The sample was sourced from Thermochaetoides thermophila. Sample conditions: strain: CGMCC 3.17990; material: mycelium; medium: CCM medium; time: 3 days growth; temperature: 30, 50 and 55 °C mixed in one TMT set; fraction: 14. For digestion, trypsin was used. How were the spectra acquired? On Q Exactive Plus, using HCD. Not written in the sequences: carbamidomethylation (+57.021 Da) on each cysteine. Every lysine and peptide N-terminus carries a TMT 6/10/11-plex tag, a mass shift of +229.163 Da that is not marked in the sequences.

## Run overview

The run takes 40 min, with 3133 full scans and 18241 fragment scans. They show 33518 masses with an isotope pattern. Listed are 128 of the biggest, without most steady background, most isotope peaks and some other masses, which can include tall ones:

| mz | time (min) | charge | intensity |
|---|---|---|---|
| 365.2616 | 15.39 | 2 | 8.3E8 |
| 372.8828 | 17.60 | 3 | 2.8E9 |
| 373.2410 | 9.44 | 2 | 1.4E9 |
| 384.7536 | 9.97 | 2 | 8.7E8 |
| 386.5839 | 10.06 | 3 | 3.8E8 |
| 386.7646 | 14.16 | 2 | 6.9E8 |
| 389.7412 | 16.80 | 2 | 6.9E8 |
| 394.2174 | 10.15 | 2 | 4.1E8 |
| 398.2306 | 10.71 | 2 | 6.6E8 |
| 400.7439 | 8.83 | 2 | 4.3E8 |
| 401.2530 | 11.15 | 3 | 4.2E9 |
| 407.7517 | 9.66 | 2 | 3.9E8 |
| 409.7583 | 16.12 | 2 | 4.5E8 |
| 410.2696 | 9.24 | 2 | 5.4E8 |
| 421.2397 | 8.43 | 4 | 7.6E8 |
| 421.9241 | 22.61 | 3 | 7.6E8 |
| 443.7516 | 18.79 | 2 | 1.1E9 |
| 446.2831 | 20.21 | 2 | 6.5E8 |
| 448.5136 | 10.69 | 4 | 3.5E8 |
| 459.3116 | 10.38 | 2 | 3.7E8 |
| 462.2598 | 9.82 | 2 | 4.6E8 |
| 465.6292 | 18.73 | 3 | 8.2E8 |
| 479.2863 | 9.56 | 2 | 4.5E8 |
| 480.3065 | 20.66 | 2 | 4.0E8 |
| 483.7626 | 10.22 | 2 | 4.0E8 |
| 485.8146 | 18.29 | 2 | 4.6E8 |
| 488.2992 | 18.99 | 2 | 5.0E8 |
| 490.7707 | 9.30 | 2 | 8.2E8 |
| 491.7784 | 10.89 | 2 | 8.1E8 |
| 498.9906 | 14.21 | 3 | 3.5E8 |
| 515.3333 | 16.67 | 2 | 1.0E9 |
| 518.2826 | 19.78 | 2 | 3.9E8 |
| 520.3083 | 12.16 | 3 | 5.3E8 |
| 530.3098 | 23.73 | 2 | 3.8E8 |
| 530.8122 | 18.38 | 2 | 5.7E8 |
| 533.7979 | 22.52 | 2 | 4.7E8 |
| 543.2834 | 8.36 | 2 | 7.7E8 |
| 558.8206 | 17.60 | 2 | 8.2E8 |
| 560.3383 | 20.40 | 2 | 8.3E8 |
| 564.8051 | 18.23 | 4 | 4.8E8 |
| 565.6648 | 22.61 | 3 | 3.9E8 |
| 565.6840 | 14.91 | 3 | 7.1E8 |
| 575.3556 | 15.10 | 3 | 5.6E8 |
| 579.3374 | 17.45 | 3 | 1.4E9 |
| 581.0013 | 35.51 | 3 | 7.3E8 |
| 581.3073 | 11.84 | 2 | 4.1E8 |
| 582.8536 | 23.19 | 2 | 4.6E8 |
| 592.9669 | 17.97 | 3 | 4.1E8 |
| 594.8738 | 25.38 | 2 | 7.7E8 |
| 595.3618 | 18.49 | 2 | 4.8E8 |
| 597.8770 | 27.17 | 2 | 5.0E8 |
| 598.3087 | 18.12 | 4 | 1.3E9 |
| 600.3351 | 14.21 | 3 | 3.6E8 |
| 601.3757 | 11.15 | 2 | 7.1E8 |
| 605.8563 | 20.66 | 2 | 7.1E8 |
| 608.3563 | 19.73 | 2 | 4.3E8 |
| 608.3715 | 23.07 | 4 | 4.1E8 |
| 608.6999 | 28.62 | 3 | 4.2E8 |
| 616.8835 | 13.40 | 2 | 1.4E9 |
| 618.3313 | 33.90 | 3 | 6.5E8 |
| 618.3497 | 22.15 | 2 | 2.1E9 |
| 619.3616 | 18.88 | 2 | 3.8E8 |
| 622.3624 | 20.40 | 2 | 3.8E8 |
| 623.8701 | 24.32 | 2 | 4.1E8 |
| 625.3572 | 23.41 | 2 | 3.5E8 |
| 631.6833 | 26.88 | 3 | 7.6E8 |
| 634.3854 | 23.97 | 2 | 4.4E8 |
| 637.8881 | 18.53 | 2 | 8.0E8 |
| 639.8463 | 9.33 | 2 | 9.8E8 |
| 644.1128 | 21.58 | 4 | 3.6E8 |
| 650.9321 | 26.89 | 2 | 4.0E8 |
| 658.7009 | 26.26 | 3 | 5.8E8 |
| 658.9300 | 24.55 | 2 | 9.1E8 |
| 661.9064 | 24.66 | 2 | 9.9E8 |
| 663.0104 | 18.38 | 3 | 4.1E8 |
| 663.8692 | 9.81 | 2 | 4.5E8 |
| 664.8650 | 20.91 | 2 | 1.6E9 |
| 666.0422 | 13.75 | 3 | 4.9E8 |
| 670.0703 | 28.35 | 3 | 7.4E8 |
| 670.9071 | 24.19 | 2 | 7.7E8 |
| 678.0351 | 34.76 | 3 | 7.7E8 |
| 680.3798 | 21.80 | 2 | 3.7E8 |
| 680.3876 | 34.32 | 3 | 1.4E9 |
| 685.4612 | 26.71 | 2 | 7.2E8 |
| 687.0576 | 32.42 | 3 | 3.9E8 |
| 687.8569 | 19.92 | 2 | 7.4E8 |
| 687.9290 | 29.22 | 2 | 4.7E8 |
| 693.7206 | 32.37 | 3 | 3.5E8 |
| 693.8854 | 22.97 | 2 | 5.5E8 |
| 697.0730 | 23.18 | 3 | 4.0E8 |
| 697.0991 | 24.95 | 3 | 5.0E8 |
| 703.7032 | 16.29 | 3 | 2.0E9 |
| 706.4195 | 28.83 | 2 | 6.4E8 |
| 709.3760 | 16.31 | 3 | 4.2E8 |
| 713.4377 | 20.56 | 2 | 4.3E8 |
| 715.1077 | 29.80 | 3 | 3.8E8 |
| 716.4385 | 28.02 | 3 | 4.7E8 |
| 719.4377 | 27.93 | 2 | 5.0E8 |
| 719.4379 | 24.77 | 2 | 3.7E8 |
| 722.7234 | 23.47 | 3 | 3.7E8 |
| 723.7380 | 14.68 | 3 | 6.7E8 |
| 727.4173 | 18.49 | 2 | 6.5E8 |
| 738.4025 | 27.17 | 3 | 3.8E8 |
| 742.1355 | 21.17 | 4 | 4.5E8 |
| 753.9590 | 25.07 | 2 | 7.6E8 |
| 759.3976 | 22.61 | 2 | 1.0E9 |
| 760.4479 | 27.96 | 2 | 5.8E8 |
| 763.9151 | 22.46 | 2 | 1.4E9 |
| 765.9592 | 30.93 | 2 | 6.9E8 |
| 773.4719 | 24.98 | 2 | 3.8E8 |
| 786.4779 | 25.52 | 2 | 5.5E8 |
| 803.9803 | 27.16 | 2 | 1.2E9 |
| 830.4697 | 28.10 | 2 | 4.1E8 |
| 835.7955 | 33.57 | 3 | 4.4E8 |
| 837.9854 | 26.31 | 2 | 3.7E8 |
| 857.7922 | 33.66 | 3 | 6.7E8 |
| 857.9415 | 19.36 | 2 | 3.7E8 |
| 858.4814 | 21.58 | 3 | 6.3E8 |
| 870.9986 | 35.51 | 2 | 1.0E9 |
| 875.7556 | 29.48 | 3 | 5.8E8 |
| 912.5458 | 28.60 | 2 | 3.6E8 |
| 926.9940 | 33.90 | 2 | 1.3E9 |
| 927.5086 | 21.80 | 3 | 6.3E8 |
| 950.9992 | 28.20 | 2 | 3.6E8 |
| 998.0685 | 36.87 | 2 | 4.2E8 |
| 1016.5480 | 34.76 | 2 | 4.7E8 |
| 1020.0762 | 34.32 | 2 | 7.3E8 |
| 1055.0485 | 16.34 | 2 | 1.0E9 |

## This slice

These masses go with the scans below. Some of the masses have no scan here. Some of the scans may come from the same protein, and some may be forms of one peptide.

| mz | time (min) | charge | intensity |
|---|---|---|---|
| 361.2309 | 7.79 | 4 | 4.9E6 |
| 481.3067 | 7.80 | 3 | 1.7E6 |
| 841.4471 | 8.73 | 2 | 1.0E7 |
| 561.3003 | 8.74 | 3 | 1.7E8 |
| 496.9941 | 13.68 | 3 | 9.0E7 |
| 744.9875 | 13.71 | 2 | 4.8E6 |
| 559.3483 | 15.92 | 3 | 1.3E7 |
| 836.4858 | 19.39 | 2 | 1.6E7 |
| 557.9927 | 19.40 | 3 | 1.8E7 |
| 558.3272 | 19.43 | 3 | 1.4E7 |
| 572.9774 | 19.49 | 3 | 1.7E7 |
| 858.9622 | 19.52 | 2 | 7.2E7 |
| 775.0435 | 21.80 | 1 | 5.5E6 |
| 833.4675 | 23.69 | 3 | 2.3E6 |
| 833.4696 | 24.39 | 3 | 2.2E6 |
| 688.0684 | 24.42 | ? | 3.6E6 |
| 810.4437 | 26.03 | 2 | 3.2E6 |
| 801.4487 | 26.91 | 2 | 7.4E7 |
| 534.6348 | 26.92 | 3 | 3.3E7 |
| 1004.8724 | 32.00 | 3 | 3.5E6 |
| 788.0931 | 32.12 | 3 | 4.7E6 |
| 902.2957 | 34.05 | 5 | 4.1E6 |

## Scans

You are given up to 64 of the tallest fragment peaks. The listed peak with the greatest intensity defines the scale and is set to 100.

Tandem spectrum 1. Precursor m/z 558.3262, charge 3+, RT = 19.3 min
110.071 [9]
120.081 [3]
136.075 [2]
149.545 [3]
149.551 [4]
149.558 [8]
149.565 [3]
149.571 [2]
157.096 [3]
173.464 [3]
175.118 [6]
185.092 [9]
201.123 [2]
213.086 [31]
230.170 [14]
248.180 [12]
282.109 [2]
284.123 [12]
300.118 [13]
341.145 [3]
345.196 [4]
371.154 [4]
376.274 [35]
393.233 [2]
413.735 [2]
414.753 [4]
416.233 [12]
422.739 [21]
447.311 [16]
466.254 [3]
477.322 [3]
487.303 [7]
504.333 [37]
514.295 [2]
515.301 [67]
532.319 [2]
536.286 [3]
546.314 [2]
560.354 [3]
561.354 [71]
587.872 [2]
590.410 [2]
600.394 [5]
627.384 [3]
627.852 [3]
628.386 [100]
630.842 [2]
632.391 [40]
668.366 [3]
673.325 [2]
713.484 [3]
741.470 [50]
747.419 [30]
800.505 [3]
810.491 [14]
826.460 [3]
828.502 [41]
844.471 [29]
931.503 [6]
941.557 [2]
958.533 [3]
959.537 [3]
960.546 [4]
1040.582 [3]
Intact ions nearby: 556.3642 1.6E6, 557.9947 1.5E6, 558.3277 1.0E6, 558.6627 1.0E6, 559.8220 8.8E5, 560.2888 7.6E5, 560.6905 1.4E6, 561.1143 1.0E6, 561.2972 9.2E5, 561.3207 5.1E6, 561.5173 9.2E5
Ions assigned:
376.27 → y(1) +K
447.31 → y(2) +A
504.33 → y(3) +G
561.35 → y(4) +G
632.39 → y(5) +A
747.42 → y(6) +D
844.47 → y(7) +P
422.74 → y(7)++
931.50 → y(8) +S
466.25 → y(8)++
345.20 → b(1) +D
416.23 → b(2) +A
515.30 → b(3) +V
628.39 → b(4) +I
741.47 → b(5) +I
828.50 → b(6) +S
1040.58 → b(8) +PD
826.46 → y(7)-H2O
413.74 → y(7)-H2O++
810.49 → b(6)-H2O
487.30 → a(3)
600.39 → a(4)
800.51 → a(6)
157.10 → int. SP-CO
185.09 → int. SP
201.12 → int. IS
213.09 → int. PD
282.11 → int. SPD-H2O
284.12 → int. PDA
300.12 → int. SPD
341.15 → int. PDAG
371.15 → int. SPDA
230.17 → cleaved tag
Sequence: DAVIISPDAGGAK with an M+1 precursor
Assignment confidence: 99%
Not ruled out: nothing close
Protein: ribose-phosphate diphosphokinase (CTHT_0004740, G0RXY6, Chaetomium thermophilum)

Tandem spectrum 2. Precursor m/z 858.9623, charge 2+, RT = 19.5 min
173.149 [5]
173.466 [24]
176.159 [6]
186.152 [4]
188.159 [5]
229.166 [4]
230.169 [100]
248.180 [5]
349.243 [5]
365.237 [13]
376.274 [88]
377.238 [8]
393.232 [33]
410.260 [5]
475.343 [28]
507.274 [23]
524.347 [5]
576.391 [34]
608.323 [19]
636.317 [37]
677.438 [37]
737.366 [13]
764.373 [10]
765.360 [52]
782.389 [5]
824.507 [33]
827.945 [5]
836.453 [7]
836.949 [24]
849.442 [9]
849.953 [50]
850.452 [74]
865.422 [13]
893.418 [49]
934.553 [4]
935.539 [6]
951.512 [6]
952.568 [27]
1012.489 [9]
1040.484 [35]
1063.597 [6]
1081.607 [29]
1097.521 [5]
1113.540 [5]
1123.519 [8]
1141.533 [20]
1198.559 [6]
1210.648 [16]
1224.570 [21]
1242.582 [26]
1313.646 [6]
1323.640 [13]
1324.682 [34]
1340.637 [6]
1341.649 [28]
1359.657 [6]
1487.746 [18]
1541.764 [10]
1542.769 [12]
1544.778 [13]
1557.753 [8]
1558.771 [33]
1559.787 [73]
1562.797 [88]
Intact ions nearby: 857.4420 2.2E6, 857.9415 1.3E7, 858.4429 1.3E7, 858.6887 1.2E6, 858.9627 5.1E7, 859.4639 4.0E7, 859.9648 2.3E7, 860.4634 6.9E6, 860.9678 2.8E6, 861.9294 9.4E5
Ions assigned:
376.27 → y(1) +K
475.34 → y(2) +V
576.39 → y(3) +T
677.44 → y(4) +T
824.51 → y(5) +F
952.57 → y(6) +Q
1081.61 → y(7) +E
1210.65 → y(8) +E
1324.68 → y(9) +N
393.23 → b(1) +Y
507.27 → b(2) +N
636.32 → b(3) +E
765.36 → b(4) +E
893.42 → b(5) +Q
1040.48 → b(6) +F
1141.53 → b(7) +T
1242.58 → b(8) +T
1341.65 → b(9) +V
934.55 → y(6)-H2O
935.54 → y(6)-NH3
1063.60 → y(7)-H2O
1123.52 → b(7)-H2O
1224.57 → b(8)-H2O
1323.64 → b(9)-H2O
365.24 → a(1)
608.32 → a(3)
737.37 → a(4)
865.42 → a(5)
1012.49 → a(6)
1113.54 → a(7)
1313.65 → a(9)
849.95 → precursor-H2O++
850.45 → precursor-NH3++
230.17 → cleaved tag
Sequence: YNEEQFTTVK
Assignment confidence: 99%
Not ruled out: nothing close
Protein: F-actin-capping protein subunit alpha (CTHT_0041430, P9WF01, Chaetomium thermophilum)

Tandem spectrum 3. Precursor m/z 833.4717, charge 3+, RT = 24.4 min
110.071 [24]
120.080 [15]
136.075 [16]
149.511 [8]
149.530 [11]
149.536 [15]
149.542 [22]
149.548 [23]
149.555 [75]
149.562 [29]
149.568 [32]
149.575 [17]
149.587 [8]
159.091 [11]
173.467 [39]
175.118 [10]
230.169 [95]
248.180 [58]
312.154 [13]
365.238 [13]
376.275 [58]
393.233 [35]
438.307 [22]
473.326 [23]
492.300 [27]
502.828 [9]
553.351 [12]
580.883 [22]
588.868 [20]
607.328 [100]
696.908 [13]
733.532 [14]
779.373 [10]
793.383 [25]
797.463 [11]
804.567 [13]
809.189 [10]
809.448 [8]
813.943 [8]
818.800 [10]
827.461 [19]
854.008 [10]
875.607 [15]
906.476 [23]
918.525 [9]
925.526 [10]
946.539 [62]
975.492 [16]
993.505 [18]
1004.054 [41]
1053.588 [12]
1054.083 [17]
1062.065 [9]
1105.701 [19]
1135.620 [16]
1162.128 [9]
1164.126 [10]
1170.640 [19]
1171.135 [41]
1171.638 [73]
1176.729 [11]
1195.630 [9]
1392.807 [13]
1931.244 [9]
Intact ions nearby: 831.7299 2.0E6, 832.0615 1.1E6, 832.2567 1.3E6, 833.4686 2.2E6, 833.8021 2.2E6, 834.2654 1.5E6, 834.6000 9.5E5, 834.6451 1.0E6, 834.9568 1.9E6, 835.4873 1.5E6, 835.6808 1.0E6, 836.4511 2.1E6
Ions assigned:
376.28 → y(1) +K
733.53 → y(2) +K
804.57 → y(3) +A
875.61 → y(4) +A
438.31 → y(4)++
502.83 → y(5)++ +E
1105.70 → y(6) +T
553.35 → y(6)++
1176.73 → y(7) +A
588.87 → y(7)++
1392.81 → y(9) +SE
696.91 → y(9)++
946.54 → y(14)++
1004.05 → y(15)++ +N(deam)
1053.59 → y(16)++ +V
393.23 → b(1) +Y
492.30 → b(2) +V
607.33 → b(3) +N(deam)
906.48 → b(6) +GEL
993.51 → b(7) +S
1062.07 → b(16)++
975.49 → b(7)-H2O
365.24 → a(1)
827.46 → precursor-H2O+++
136.08 → immonium Y
230.17 → cleaved tag
1054.08 → y(16)++ isotope
Sequence: YVN(deam)GELSLSEATEAAKK
Assignment confidence: 99%
Not ruled out: nothing close
Protein: protein disulfide-isomerase (CTHT_0065740, G0SGB6, Chaetomium thermophilum)

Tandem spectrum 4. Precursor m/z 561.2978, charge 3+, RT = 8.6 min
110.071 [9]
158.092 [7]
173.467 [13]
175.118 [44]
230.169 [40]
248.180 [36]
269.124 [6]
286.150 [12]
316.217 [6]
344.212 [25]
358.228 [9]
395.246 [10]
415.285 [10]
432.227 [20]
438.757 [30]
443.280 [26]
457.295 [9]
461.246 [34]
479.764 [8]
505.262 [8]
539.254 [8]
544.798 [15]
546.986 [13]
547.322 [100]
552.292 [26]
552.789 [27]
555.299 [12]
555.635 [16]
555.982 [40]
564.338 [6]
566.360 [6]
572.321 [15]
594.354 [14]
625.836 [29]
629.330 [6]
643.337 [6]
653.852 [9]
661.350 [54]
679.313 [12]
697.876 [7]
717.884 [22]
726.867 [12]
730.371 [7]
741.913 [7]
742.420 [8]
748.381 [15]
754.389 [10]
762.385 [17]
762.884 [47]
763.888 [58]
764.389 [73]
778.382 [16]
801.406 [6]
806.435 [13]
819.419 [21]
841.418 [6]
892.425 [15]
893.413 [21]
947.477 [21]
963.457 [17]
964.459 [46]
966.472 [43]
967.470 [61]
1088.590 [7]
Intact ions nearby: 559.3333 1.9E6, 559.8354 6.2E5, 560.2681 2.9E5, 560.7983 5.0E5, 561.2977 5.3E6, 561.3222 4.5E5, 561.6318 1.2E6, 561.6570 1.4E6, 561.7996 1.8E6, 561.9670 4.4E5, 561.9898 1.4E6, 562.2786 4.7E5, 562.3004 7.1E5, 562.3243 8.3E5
Ions assigned:
175.12 → y(1) +R
539.25 → y(5)
893.41 → y(8) +PQE
625.84 → y(9)++ +K
432.23 → b(2) +SD
395.25 → b(3)++ +K
572.32 → b(6)++ +PQE
653.85 → b(7)++ +Y
754.39 → b(10)++ +SGG
158.09 → y(1)-NH3
555.30 → precursor-H2O+++
230.17 → cleaved tag
555.64 → precursor-H2O+++ isotope
Sequence: SDKPQEYSGGR
Assignment confidence: 90%
Not ruled out: nothing close
Protein: protein disulfide-isomerase (CTHT_0065740, G0SGB6, Chaetomium thermophilum)

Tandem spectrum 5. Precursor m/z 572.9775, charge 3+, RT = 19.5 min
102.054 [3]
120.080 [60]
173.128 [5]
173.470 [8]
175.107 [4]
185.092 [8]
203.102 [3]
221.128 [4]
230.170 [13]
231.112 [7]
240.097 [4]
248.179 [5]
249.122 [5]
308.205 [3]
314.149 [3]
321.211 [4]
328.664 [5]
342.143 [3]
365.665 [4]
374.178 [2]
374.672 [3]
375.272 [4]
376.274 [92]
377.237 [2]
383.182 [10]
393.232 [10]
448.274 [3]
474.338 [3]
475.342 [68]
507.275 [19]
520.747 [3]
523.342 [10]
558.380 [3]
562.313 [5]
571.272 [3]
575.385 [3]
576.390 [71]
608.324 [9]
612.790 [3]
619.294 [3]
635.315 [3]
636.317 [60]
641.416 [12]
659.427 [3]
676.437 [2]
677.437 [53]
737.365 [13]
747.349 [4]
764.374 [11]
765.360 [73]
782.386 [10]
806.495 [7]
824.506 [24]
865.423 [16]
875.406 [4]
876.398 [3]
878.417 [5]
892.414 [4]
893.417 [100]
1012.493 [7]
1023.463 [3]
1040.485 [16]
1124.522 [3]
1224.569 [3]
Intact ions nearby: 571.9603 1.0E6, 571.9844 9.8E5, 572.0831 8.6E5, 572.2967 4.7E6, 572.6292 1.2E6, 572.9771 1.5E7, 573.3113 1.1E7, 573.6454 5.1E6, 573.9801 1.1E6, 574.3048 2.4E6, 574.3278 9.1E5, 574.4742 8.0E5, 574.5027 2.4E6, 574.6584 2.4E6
The same neutral mass as scan 2, in a different charge state and at about the same time. The peaks in common include scan 2's b(4), b(5), b(6), y(1), y(2), y(3), y(4) and y(5).
Ions assigned:
376.27 → y(1) +K
475.34 → y(2) +V
576.39 → y(3) +T
677.44 → y(4) +T
824.51 → y(5) +F
393.23 → b(1) +Y
507.28 → b(2) +N
636.32 → b(3) +E
765.36 → b(4) +E
893.42 → b(5) +Q
1040.49 → b(6) +F
558.38 → y(3)-H2O
659.43 → y(4)-H2O
806.50 → y(5)-H2O
619.29 → b(3)-NH3
747.35 → b(4)-H2O
875.41 → b(5)-H2O
876.40 → b(5)-NH3
1023.46 → b(6)-NH3
1224.57 → b(8)-H2O
608.32 → a(3)
737.37 → a(4)
865.42 → a(5)
1012.49 → a(6)
175.11 → int. TT-CO
185.09 → int. TT-H2O
203.10 → int. TT
221.13 → int. FT-CO
231.11 → int. FT-H2O
249.12 → int. FT
102.05 → immonium E
120.08 → immonium F
230.17 → cleaved tag
Sequence: YNEEQFTTVK
Assignment confidence: 99%
Not ruled out: nothing close
Protein: F-actin-capping protein subunit alpha (CTHT_0041430, P9WF01, Chaetomium thermophilum)

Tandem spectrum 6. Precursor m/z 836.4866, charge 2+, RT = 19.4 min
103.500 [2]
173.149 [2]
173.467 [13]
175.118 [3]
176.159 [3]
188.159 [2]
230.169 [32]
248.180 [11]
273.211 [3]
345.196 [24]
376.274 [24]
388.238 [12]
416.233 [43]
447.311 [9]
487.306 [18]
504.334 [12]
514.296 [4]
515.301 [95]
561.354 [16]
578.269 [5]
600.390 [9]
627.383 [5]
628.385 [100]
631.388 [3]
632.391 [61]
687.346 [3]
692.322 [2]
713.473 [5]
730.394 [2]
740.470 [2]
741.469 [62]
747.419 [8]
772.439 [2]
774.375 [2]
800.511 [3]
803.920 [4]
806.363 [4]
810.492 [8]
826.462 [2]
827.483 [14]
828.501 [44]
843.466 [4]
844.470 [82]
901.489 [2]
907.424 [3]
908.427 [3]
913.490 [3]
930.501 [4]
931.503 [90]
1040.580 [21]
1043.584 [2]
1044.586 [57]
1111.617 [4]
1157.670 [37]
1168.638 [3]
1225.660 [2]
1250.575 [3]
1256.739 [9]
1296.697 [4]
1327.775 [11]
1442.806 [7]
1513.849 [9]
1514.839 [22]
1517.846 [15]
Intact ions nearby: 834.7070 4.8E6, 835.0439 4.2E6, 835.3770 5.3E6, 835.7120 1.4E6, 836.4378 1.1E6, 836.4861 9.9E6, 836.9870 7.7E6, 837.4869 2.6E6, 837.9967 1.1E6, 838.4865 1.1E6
Ions assigned:
376.27 → y(1) +K
447.31 → y(2) +A
504.33 → y(3) +G
561.35 → y(4) +G
632.39 → y(5) +A
747.42 → y(6) +D
844.47 → y(7) +P
931.50 → y(8) +S
1044.59 → y(9) +I
1157.67 → y(10) +I
1256.74 → y(11) +V
1327.78 → y(12) +A
345.20 → b(1) +D
416.23 → b(2) +A
515.30 → b(3) +V
628.39 → b(4) +I
741.47 → b(5) +I
828.50 → b(6) +S
1040.58 → b(8) +PD
1111.62 → b(9) +A
1168.64 → b(10) +G
1225.66 → b(11) +G
1296.70 → b(12) +A
730.39 → y(6)-NH3
826.46 → y(7)-H2O
913.49 → y(8)-H2O
810.49 → b(6)-H2O
388.24 → a(2)
487.31 → a(3)
600.39 → a(4)
713.47 → a(5)
800.51 → a(6)
827.48 → precursor-H2O++
230.17 → cleaved tag
Sequence: DAVIISPDAGGAK
Assignment confidence: 99%
Not ruled out: nothing close
Protein: ribose-phosphate diphosphokinase (CTHT_0004740, G0RXY6, Chaetomium thermophilum)

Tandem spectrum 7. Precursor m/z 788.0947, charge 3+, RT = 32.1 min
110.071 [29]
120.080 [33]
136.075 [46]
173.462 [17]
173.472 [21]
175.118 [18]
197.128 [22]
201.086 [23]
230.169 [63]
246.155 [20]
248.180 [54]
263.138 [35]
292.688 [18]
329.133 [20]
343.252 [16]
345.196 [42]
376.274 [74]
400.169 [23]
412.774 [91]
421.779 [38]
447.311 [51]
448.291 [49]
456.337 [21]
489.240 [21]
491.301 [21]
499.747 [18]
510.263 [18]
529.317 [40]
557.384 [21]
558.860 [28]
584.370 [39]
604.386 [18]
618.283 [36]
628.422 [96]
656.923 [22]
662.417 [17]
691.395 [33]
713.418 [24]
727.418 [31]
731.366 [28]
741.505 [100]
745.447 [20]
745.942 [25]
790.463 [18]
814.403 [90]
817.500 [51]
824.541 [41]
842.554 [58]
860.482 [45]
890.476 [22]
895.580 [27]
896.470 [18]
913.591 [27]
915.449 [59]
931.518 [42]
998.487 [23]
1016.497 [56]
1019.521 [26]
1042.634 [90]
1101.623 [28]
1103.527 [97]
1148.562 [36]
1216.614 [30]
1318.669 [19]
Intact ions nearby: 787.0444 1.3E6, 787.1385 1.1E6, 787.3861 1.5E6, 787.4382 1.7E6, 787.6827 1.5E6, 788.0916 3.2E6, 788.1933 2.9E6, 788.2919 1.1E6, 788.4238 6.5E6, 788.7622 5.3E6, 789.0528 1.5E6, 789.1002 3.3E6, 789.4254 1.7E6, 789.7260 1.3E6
Ions assigned:
376.27 → y(1) +K
447.31 → y(2) +A
584.37 → y(3) +H
292.69 → y(3)++
713.42 → y(4) +E
860.48 → y(5) +F
931.52 → y(6) +A
1101.62 → y(8) +GL
345.20 → b(1) +N(deam)
529.32 → b(3) +LA
727.42 → b(5) +PT
890.48 → b(6) +Y
1019.52 → b(7) +E
1148.56 → b(8) +E
1318.67 → b(10) +LG
110.07 → immonium H
120.08 → immonium F
136.08 → immonium Y
230.17 → cleaved tag
Sequence: N(deam)LAPTYEELGLAFEHAK
Assignment confidence: 99%
Not ruled out: nothing close
Protein: protein disulfide-isomerase (CTHT_0065740, G0SGB6, Chaetomium thermophilum)

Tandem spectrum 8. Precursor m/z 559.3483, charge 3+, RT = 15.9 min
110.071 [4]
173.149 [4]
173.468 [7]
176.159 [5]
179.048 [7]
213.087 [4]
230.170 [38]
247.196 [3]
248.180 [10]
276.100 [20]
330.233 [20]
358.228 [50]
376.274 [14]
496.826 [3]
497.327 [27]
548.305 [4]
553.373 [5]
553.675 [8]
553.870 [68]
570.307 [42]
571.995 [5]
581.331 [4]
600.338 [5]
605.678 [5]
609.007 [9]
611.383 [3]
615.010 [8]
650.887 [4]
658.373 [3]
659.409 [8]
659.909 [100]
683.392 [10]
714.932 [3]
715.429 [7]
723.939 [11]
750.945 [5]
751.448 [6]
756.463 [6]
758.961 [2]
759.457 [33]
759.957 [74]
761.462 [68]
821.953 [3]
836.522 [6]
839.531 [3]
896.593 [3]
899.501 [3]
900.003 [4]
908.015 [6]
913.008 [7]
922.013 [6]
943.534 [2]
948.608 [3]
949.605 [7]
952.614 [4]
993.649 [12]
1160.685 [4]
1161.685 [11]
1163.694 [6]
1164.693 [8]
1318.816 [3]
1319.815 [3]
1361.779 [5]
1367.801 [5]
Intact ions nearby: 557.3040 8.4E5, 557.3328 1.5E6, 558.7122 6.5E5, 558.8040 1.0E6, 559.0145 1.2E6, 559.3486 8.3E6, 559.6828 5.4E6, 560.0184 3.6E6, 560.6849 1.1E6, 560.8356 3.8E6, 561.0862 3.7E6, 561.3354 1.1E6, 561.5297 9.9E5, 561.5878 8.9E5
Ions assigned:
376.27 → y(1) +K
896.59 → y(3) +YK
993.65 → y(4) +P
497.33 → y(4)++
553.87 → y(5)++ +L
611.38 → y(6)++ +D
1318.82 → y(7) +P
659.91 → y(7)++
358.23 → b(1) +Q
570.31 → b(3) +PD
683.39 → b(4) +L
650.89 → b(7)++ +PYK
330.23 → a(1)
553.68 → precursor-NH3+++
213.09 → int. PD
230.17 → cleaved tag
1319.82 → y(7) isotope
Sequence: QPDLPYKK
Assignment confidence: 99%
Not ruled out: nothing close
Protein: ribose-phosphate diphosphokinase (CTHT_0004740, G0RXY6, Chaetomium thermophilum)

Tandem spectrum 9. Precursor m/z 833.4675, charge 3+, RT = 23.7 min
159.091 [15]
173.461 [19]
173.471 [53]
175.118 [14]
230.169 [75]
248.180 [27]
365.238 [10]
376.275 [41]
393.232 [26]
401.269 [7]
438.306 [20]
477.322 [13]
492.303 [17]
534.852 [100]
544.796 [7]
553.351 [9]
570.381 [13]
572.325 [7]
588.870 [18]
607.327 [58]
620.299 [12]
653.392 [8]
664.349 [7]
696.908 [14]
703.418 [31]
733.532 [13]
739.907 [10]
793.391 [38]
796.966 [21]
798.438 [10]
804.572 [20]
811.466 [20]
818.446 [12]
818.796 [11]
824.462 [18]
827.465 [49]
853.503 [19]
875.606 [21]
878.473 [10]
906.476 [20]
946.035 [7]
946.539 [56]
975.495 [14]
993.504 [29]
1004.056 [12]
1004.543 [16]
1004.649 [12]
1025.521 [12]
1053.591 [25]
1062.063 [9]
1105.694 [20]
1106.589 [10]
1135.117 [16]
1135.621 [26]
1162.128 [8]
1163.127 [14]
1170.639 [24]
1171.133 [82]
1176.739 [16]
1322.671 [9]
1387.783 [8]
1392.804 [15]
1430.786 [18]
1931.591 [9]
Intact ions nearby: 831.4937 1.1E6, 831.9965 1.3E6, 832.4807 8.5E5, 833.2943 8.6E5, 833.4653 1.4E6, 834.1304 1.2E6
The same precursor as scan 3. Shared peaks include that scan's y(6)++, y(7), y(7)++, y(9), y(9)++, y(14)++, y(15)++ and y(16)++.
Ions assigned:
376.28 → y(1) +K
733.53 → y(2) +K
804.57 → y(3) +A
875.61 → y(4) +A
438.31 → y(4)++
1004.65 → y(5) +E
1105.69 → y(6) +T
553.35 → y(6)++
1176.74 → y(7) +A
588.87 → y(7)++
653.39 → y(8)++ +E
1392.80 → y(9) +S
696.91 → y(9)++
796.97 → y(11)++ +SL
853.50 → y(12)++ +L
946.54 → y(14)++ +GE
1004.06 → y(15)++ +N(deam)
1053.59 → y(16)++ +V
393.23 → b(1) +Y
492.30 → b(2) +V
607.33 → b(3) +N(deam)
664.35 → b(4) +G
793.39 → b(5) +E
906.48 → b(6) +L
993.50 → b(7) +S
1106.59 → b(8) +L
1322.67 → b(10) +SE
1062.06 → b(16)++
975.50 → b(7)-H2O
365.24 → a(1)
827.47 → precursor-H2O+++
230.17 → cleaved tag
Sequence: YVN(deam)GELSLSEATEAAKK
Assignment confidence: 99%
Not ruled out: nothing close
Protein: protein disulfide-isomerase (CTHT_0065740, G0SGB6, Chaetomium thermophilum)

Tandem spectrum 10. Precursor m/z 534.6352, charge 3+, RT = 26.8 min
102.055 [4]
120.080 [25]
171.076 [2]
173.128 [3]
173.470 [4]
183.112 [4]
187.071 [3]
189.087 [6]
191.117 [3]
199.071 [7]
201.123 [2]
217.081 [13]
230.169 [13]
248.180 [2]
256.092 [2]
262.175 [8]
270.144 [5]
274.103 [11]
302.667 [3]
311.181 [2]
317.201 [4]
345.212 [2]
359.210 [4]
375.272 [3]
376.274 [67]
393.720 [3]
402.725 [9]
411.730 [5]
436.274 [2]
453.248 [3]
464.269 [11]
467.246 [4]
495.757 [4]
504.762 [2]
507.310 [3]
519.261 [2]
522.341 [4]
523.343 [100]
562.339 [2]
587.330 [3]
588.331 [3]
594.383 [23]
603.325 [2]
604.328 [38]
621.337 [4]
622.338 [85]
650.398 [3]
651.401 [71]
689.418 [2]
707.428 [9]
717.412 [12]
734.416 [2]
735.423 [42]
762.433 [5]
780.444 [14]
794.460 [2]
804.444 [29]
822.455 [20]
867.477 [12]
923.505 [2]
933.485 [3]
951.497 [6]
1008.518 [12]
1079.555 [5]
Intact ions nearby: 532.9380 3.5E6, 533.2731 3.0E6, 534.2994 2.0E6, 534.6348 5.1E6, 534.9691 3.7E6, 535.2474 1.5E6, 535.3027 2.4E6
Ions assigned:
376.27 → y(1) +K
523.34 → y(2) +F
262.18 → y(2)++
594.38 → y(3) +A
651.40 → y(4) +G
780.44 → y(5) +E
867.48 → y(6) +S
317.20 → b(1) +S
464.27 → b(2) +F
622.34 → b(4) +AS
735.42 → b(5) +L
822.46 → b(6) +S
951.50 → b(7) +E
1008.52 → b(8) +G
1079.56 → b(9) +A
762.43 → y(5)-H2O
604.33 → b(4)-H2O
717.41 → b(5)-H2O
804.44 → b(6)-H2O
933.49 → b(7)-H2O
436.27 → a(2)
507.31 → a(3)
707.43 → a(5)
794.46 → a(6)
923.51 → a(7)
173.13 → int. SL-CO
183.11 → int. SL-H2O
187.07 → int. EG
189.09 → int. SE-CO
199.07 → int. SE-H2O
201.12 → int. SL
217.08 → int. SE
256.09 → int. SEG-H2O
274.10 → int. SEG
102.06 → immonium E
120.08 → immonium F
230.17 → cleaved tag
Sequence: SFASLSEGAFK
Assignment confidence: 99%
Not ruled out: nothing close
Protein: F-actin-capping protein subunit alpha (CTHT_0041430, P9WF01, Chaetomium thermophilum)

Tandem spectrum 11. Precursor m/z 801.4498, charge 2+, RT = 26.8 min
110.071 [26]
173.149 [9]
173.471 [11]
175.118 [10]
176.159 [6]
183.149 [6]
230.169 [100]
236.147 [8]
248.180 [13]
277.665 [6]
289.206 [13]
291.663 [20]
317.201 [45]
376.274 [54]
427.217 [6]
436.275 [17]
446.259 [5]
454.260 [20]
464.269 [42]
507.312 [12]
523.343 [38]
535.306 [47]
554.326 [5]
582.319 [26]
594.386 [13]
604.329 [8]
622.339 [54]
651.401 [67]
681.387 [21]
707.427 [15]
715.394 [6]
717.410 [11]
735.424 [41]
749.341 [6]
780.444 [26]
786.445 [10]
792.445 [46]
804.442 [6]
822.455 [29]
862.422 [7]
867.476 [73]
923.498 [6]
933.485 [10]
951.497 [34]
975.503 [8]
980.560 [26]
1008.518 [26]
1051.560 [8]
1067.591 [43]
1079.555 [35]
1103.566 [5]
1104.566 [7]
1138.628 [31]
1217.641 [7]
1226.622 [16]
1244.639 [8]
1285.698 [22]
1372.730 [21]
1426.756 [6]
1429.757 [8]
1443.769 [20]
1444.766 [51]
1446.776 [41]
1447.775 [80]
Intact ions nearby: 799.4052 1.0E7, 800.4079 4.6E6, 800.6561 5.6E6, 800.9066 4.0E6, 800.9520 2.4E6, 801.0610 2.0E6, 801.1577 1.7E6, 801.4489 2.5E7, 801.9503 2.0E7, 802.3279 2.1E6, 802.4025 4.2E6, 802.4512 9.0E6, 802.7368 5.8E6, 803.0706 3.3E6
The same neutral mass as scan 10, in a different charge state and at about the same time. Recurring here: scan 10's b(8), b(9), y(1), y(2), y(3), y(4), y(5) and y(6).
Ions assigned:
376.27 → y(1) +K
523.34 → y(2) +F
594.39 → y(3) +A
651.40 → y(4) +G
780.44 → y(5) +E
867.48 → y(6) +S
980.56 → y(7) +L
1067.59 → y(8) +S
1138.63 → y(9) +A
1285.70 → y(10) +F
317.20 → b(1) +S
464.27 → b(2) +F
535.31 → b(3) +A
622.34 → b(4) +S
735.42 → b(5) +L
822.46 → b(6) +S
951.50 → b(7) +E
1008.52 → b(8) +G
1079.56 → b(9) +A
1226.62 → b(10) +F
446.26 → b(2)-H2O
604.33 → b(4)-H2O
717.41 → b(5)-H2O
804.44 → b(6)-H2O
933.49 → b(7)-H2O
289.21 → a(1)
436.28 → a(2)
507.31 → a(3)
707.43 → a(5)
923.50 → a(7)
1051.56 → a(9)
792.45 → precursor-H2O++
230.17 → cleaved tag
Sequence: SFASLSEGAFK
Assignment confidence: 99%
Not ruled out: nothing close
Protein: F-actin-capping protein subunit alpha (CTHT_0041430, P9WF01, Chaetomium thermophilum)

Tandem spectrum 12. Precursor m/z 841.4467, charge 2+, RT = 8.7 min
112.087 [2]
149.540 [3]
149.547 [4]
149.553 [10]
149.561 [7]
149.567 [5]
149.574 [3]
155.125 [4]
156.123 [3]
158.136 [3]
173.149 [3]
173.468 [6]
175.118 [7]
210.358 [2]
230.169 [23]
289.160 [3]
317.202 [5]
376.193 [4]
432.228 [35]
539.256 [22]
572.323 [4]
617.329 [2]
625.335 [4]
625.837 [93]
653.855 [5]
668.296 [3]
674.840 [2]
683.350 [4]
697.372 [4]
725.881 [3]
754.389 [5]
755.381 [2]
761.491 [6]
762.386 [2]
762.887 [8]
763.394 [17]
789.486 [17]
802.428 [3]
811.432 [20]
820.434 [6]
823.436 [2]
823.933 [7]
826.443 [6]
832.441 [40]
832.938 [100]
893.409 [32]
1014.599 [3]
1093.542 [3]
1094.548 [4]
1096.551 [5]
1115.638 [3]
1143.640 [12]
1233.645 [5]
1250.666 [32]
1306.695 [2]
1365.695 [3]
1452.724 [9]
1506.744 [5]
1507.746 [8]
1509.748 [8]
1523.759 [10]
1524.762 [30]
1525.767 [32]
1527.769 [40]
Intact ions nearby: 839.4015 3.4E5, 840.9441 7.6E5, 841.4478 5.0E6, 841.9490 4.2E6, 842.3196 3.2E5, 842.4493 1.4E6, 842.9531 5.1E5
Same neutral mass as scan 4, in a different charge state and at about the same time. Shared peaks include scan 4's b(2), b(6)++, b(7)++, b(10)++, y(1), y(5), y(8) and y(9)++.
Ions assigned:
175.12 → y(1) +R
289.16 → y(3) +GG
376.19 → y(4) +S
539.26 → y(5) +Y
668.30 → y(6) +E
893.41 → y(8) +PQ
1250.67 → y(9) +K
625.84 → y(9)++
1365.70 → y(10) +D
683.35 → y(10)++
317.20 → b(1) +S
432.23 → b(2) +D
789.49 → b(3) +K
1014.60 → b(5) +PQ
1143.64 → b(6) +E
572.32 → b(6)++
1306.70 → b(7) +Y
653.86 → b(7)++
697.37 → b(8)++ +S
725.88 → b(9)++ +G
754.39 → b(10)++ +G
1233.65 → y(9)-NH3
617.33 → y(9)-NH3++
674.84 → y(10)-NH3++
761.49 → a(3)
1115.64 → a(6)
832.44 → precursor-H2O++
832.94 → precursor-NH3++
112.09 → immonium R-NH3
230.17 → cleaved tag
Sequence: SDKPQEYSGGR
Assignment confidence: 99%
Not ruled out: nothing close
Protein: protein disulfide-isomerase (CTHT_0065740, G0SGB6, Chaetomium thermophilum)

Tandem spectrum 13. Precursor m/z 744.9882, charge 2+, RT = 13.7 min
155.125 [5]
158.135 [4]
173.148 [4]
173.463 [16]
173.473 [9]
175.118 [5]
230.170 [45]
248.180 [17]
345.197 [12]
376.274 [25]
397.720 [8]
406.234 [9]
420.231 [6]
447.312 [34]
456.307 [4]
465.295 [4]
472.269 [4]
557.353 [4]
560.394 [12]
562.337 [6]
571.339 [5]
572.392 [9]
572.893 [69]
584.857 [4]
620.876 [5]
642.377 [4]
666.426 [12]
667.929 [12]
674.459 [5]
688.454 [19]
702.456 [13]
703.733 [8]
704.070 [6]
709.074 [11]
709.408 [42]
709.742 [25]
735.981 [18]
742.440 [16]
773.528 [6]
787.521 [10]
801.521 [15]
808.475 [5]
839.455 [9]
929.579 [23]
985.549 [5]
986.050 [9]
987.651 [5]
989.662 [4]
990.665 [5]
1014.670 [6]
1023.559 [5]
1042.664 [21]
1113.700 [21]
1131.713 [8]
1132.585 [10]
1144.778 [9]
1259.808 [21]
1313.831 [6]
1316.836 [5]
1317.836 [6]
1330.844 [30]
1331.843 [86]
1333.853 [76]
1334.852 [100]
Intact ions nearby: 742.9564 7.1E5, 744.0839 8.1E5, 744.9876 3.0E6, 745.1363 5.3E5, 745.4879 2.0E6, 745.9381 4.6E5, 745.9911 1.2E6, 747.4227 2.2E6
Ions assigned:
376.27 → y(1) +K
447.31 → y(2) +A
560.39 → y(3) +I
688.45 → y(4) +Q
787.52 → y(5) +V
1144.78 → y(6) +K
572.89 → y(6)++
345.20 → b(1) +D
702.46 → b(2) +K
801.52 → b(3) +V
929.58 → b(4) +Q
465.30 → b(4)++
1042.66 → b(5) +I
1113.70 → b(6) +A
557.35 → b(6)++
674.46 → a(2)
773.53 → a(3)
1014.67 → a(5)
735.98 → precursor-H2O++
230.17 → cleaved tag
Sequence: DKVQIAK
Assignment confidence: 99%
Not ruled out: nothing close
Protein: protein disulfide-isomerase (CTHT_0065740, G0SGB6, Chaetomium thermophilum)

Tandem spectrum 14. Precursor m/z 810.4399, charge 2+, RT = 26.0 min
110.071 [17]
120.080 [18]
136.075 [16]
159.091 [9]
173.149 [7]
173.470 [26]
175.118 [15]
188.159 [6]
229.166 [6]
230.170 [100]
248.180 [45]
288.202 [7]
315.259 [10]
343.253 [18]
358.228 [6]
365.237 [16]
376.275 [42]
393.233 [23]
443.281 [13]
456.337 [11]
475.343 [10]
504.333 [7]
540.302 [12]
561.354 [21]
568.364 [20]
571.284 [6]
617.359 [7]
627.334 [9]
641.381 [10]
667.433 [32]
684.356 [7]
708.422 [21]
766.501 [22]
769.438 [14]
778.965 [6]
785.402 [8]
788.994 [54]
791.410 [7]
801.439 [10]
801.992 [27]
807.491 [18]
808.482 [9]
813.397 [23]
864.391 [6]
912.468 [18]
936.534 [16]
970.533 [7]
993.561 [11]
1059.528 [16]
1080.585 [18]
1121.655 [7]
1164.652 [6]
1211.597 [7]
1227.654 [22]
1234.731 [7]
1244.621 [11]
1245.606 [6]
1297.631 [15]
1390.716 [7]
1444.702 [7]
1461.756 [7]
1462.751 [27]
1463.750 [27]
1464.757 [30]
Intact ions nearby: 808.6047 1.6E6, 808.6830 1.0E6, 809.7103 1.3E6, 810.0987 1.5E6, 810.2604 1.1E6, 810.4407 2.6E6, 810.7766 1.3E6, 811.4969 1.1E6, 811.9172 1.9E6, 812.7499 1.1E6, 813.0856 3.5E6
Ions assigned:
376.28 → y(1) +K
504.33 → y(2) +Q
561.35 → y(3) +G
708.42 → y(4) +F
807.49 → y(5) +V
936.53 → y(6) +E
993.56 → y(7) +G
1080.59 → y(8) +S
1227.65 → y(9) +F
393.23 → b(1) +Y
540.30 → b(2) +F
627.33 → b(3) +S
684.36 → b(4) +G
813.40 → b(5) +E
912.47 → b(6) +V
1059.53 → b(7) +F
1244.62 → b(9) +GQ
365.24 → a(1)
785.40 → a(5)
801.44 → precursor-H2O++
120.08 → immonium F
136.08 → immonium Y
230.17 → cleaved tag
Sequence: YFSGEVFGQK
Assignment confidence: 99%
Not ruled out: nothing close
Protein: Uncharacterized protein CTHT_0071780 (CTHT_0071780, P0CT47, Chaetomium thermophilum)

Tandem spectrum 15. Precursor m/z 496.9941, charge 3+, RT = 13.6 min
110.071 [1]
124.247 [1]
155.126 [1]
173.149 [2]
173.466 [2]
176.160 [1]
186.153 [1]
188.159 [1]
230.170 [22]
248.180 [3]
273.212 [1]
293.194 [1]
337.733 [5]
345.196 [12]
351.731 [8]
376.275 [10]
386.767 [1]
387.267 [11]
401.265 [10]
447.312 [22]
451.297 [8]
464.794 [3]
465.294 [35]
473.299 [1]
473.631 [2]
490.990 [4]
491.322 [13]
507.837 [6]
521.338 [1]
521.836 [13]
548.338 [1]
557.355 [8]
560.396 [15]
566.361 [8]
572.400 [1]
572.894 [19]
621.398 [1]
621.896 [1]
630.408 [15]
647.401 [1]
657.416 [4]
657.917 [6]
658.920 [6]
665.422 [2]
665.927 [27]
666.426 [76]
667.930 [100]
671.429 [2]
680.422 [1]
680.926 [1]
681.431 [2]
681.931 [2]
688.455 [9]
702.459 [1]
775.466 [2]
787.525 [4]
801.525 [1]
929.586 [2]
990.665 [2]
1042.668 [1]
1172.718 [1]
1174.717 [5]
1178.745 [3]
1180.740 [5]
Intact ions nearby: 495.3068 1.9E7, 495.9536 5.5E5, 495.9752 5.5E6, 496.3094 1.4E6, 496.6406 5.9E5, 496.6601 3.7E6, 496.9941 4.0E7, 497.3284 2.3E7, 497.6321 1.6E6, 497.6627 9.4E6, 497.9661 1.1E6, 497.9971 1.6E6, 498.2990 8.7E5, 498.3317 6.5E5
Same neutral mass as scan 13, at another charge and at about the same time. Shared peaks include scan 13's b(5), b(6)++, y(1), y(2), y(3), y(4), y(5) and y(6)++.
Ions assigned:
376.28 → y(1) +K
447.31 → y(2) +A
560.40 → y(3) +I
688.46 → y(4) +Q
787.53 → y(5) +V
572.89 → y(6)++ +K
345.20 → b(1) +D
702.46 → b(2) +K
351.73 → b(2)++
801.53 → b(3) +V
401.27 → b(3)++
929.59 → b(4) +Q
465.29 → b(4)++
1042.67 → b(5) +I
521.84 → b(5)++
557.36 → b(6)++ +A
671.43 → y(4)-NH3
490.99 → precursor-H2O+++
491.32 → precursor-NH3+++
230.17 → cleaved tag
Sequence: DKVQIAK
Assignment confidence: 99%
Not ruled out: nothing close
Protein: protein disulfide-isomerase (CTHT_0065740, G0SGB6, Chaetomium thermophilum)

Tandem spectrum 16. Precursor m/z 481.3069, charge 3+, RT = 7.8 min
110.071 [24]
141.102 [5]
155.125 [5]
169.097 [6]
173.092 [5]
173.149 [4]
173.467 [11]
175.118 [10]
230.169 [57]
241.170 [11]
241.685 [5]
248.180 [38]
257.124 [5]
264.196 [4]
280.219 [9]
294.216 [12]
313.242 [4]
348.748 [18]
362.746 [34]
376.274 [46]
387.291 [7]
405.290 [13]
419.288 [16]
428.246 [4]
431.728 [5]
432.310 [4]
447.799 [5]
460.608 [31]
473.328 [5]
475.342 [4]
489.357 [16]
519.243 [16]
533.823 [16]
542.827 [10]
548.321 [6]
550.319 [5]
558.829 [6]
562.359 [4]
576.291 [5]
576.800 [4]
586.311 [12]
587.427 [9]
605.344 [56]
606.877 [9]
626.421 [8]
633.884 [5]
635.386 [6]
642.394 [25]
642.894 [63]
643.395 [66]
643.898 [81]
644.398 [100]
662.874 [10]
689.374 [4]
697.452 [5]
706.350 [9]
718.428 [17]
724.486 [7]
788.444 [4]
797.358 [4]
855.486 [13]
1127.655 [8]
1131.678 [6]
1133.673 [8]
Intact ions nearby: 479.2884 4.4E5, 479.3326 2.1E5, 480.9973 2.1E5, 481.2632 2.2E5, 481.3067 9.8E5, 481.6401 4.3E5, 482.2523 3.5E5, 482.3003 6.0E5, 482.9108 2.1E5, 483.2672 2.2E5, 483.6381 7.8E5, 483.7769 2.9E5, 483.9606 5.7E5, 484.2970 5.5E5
Ions assigned:
376.27 → y(1) +K
548.32 → y(3) +GD
605.34 → y(4) +G
718.43 → y(5) +I
855.49 → y(6) +H
428.25 → y(6)++
587.43 → b(1) +K
294.22 → b(1)++
724.49 → b(2) +H
362.75 → b(2)++
419.29 → b(3)++ +I
447.80 → b(4)++ +G
533.82 → b(6)++ +GD
110.07 → immonium H
230.17 → cleaved tag
Sequence: KHIGGDK
Assignment confidence: 99%
Not ruled out: nothing close
Protein: protein disulfide-isomerase (CTHT_0065740, G0SGB6, Chaetomium thermophilum)

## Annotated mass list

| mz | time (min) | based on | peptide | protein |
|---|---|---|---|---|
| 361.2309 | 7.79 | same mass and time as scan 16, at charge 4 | KHIGGDK | protein disulfide-isomerase (G0SGB6) |
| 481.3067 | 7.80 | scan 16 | KHIGGDK | protein disulfide-isomerase (G0SGB6) |
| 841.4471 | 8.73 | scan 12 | SDKPQEYSGGR | protein disulfide-isomerase (G0SGB6) |
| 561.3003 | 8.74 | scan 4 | SDKPQEYSGGR | protein disulfide-isomerase (G0SGB6) |
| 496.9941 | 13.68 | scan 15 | DKVQIAK | protein disulfide-isomerase (G0SGB6) |
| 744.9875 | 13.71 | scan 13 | DKVQIAK | protein disulfide-isomerase (G0SGB6) |
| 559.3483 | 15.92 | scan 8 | QPDLPYKK | ribose-phosphate diphosphokinase (G0RXY6) |
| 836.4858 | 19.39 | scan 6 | DAVIISPDAGGAK | ribose-phosphate diphosphokinase (G0RXY6) |
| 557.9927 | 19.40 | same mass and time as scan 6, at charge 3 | DAVIISPDAGGAK | ribose-phosphate diphosphokinase (G0RXY6) |
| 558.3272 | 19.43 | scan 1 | DAVIISPDAGGAK with an M+1 precursor | ribose-phosphate diphosphokinase (G0RXY6) |
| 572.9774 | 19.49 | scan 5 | YNEEQFTTVK | CTHT_0041430 |
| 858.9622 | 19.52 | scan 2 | YNEEQFTTVK | CTHT_0041430 |
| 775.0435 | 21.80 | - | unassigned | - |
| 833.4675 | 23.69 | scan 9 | YVN(deam)GELSLSEATEAAKK | protein disulfide-isomerase (G0SGB6) |
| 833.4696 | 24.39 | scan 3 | YVN(deam)GELSLSEATEAAKK | protein disulfide-isomerase (G0SGB6) |
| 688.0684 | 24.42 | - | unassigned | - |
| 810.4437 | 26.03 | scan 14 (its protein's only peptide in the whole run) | YFSGEVFGQK | CTHT_0071780 (rests on one peptide) |
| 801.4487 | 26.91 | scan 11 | SFASLSEGAFK | CTHT_0041430 |
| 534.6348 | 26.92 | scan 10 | SFASLSEGAFK | CTHT_0041430 |
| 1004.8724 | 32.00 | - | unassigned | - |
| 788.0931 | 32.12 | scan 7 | N(deam)LAPTYEELGLAFEHAK | protein disulfide-isomerase (G0SGB6) |
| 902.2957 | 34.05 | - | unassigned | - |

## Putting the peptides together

- Scans 1, 6 and 8: 2 peptides of ribose-phosphate diphosphokinase (CTHT_0004740, G0RXY6, Chaetomium thermophilum). These scans cover residues 102-109 and 258-270 of its 435 residues.
- Scans 2, 5, 10 and 11: 2 peptides of F-actin-capping protein subunit alpha (CTHT_0041430, P9WF01, Chaetomium thermophilum). These scans cover residues 50-59 and 230-240 of its 274 residues.
- Scans 3, 4, 7, 9, 12, 13, 15 and 16: 5 peptides of protein disulfide-isomerase (CTHT_0065740, G0SGB6, Chaetomium thermophilum). These scans cover residues 55-78, 106-116, 153-159 and 277-293 of its 372 residues.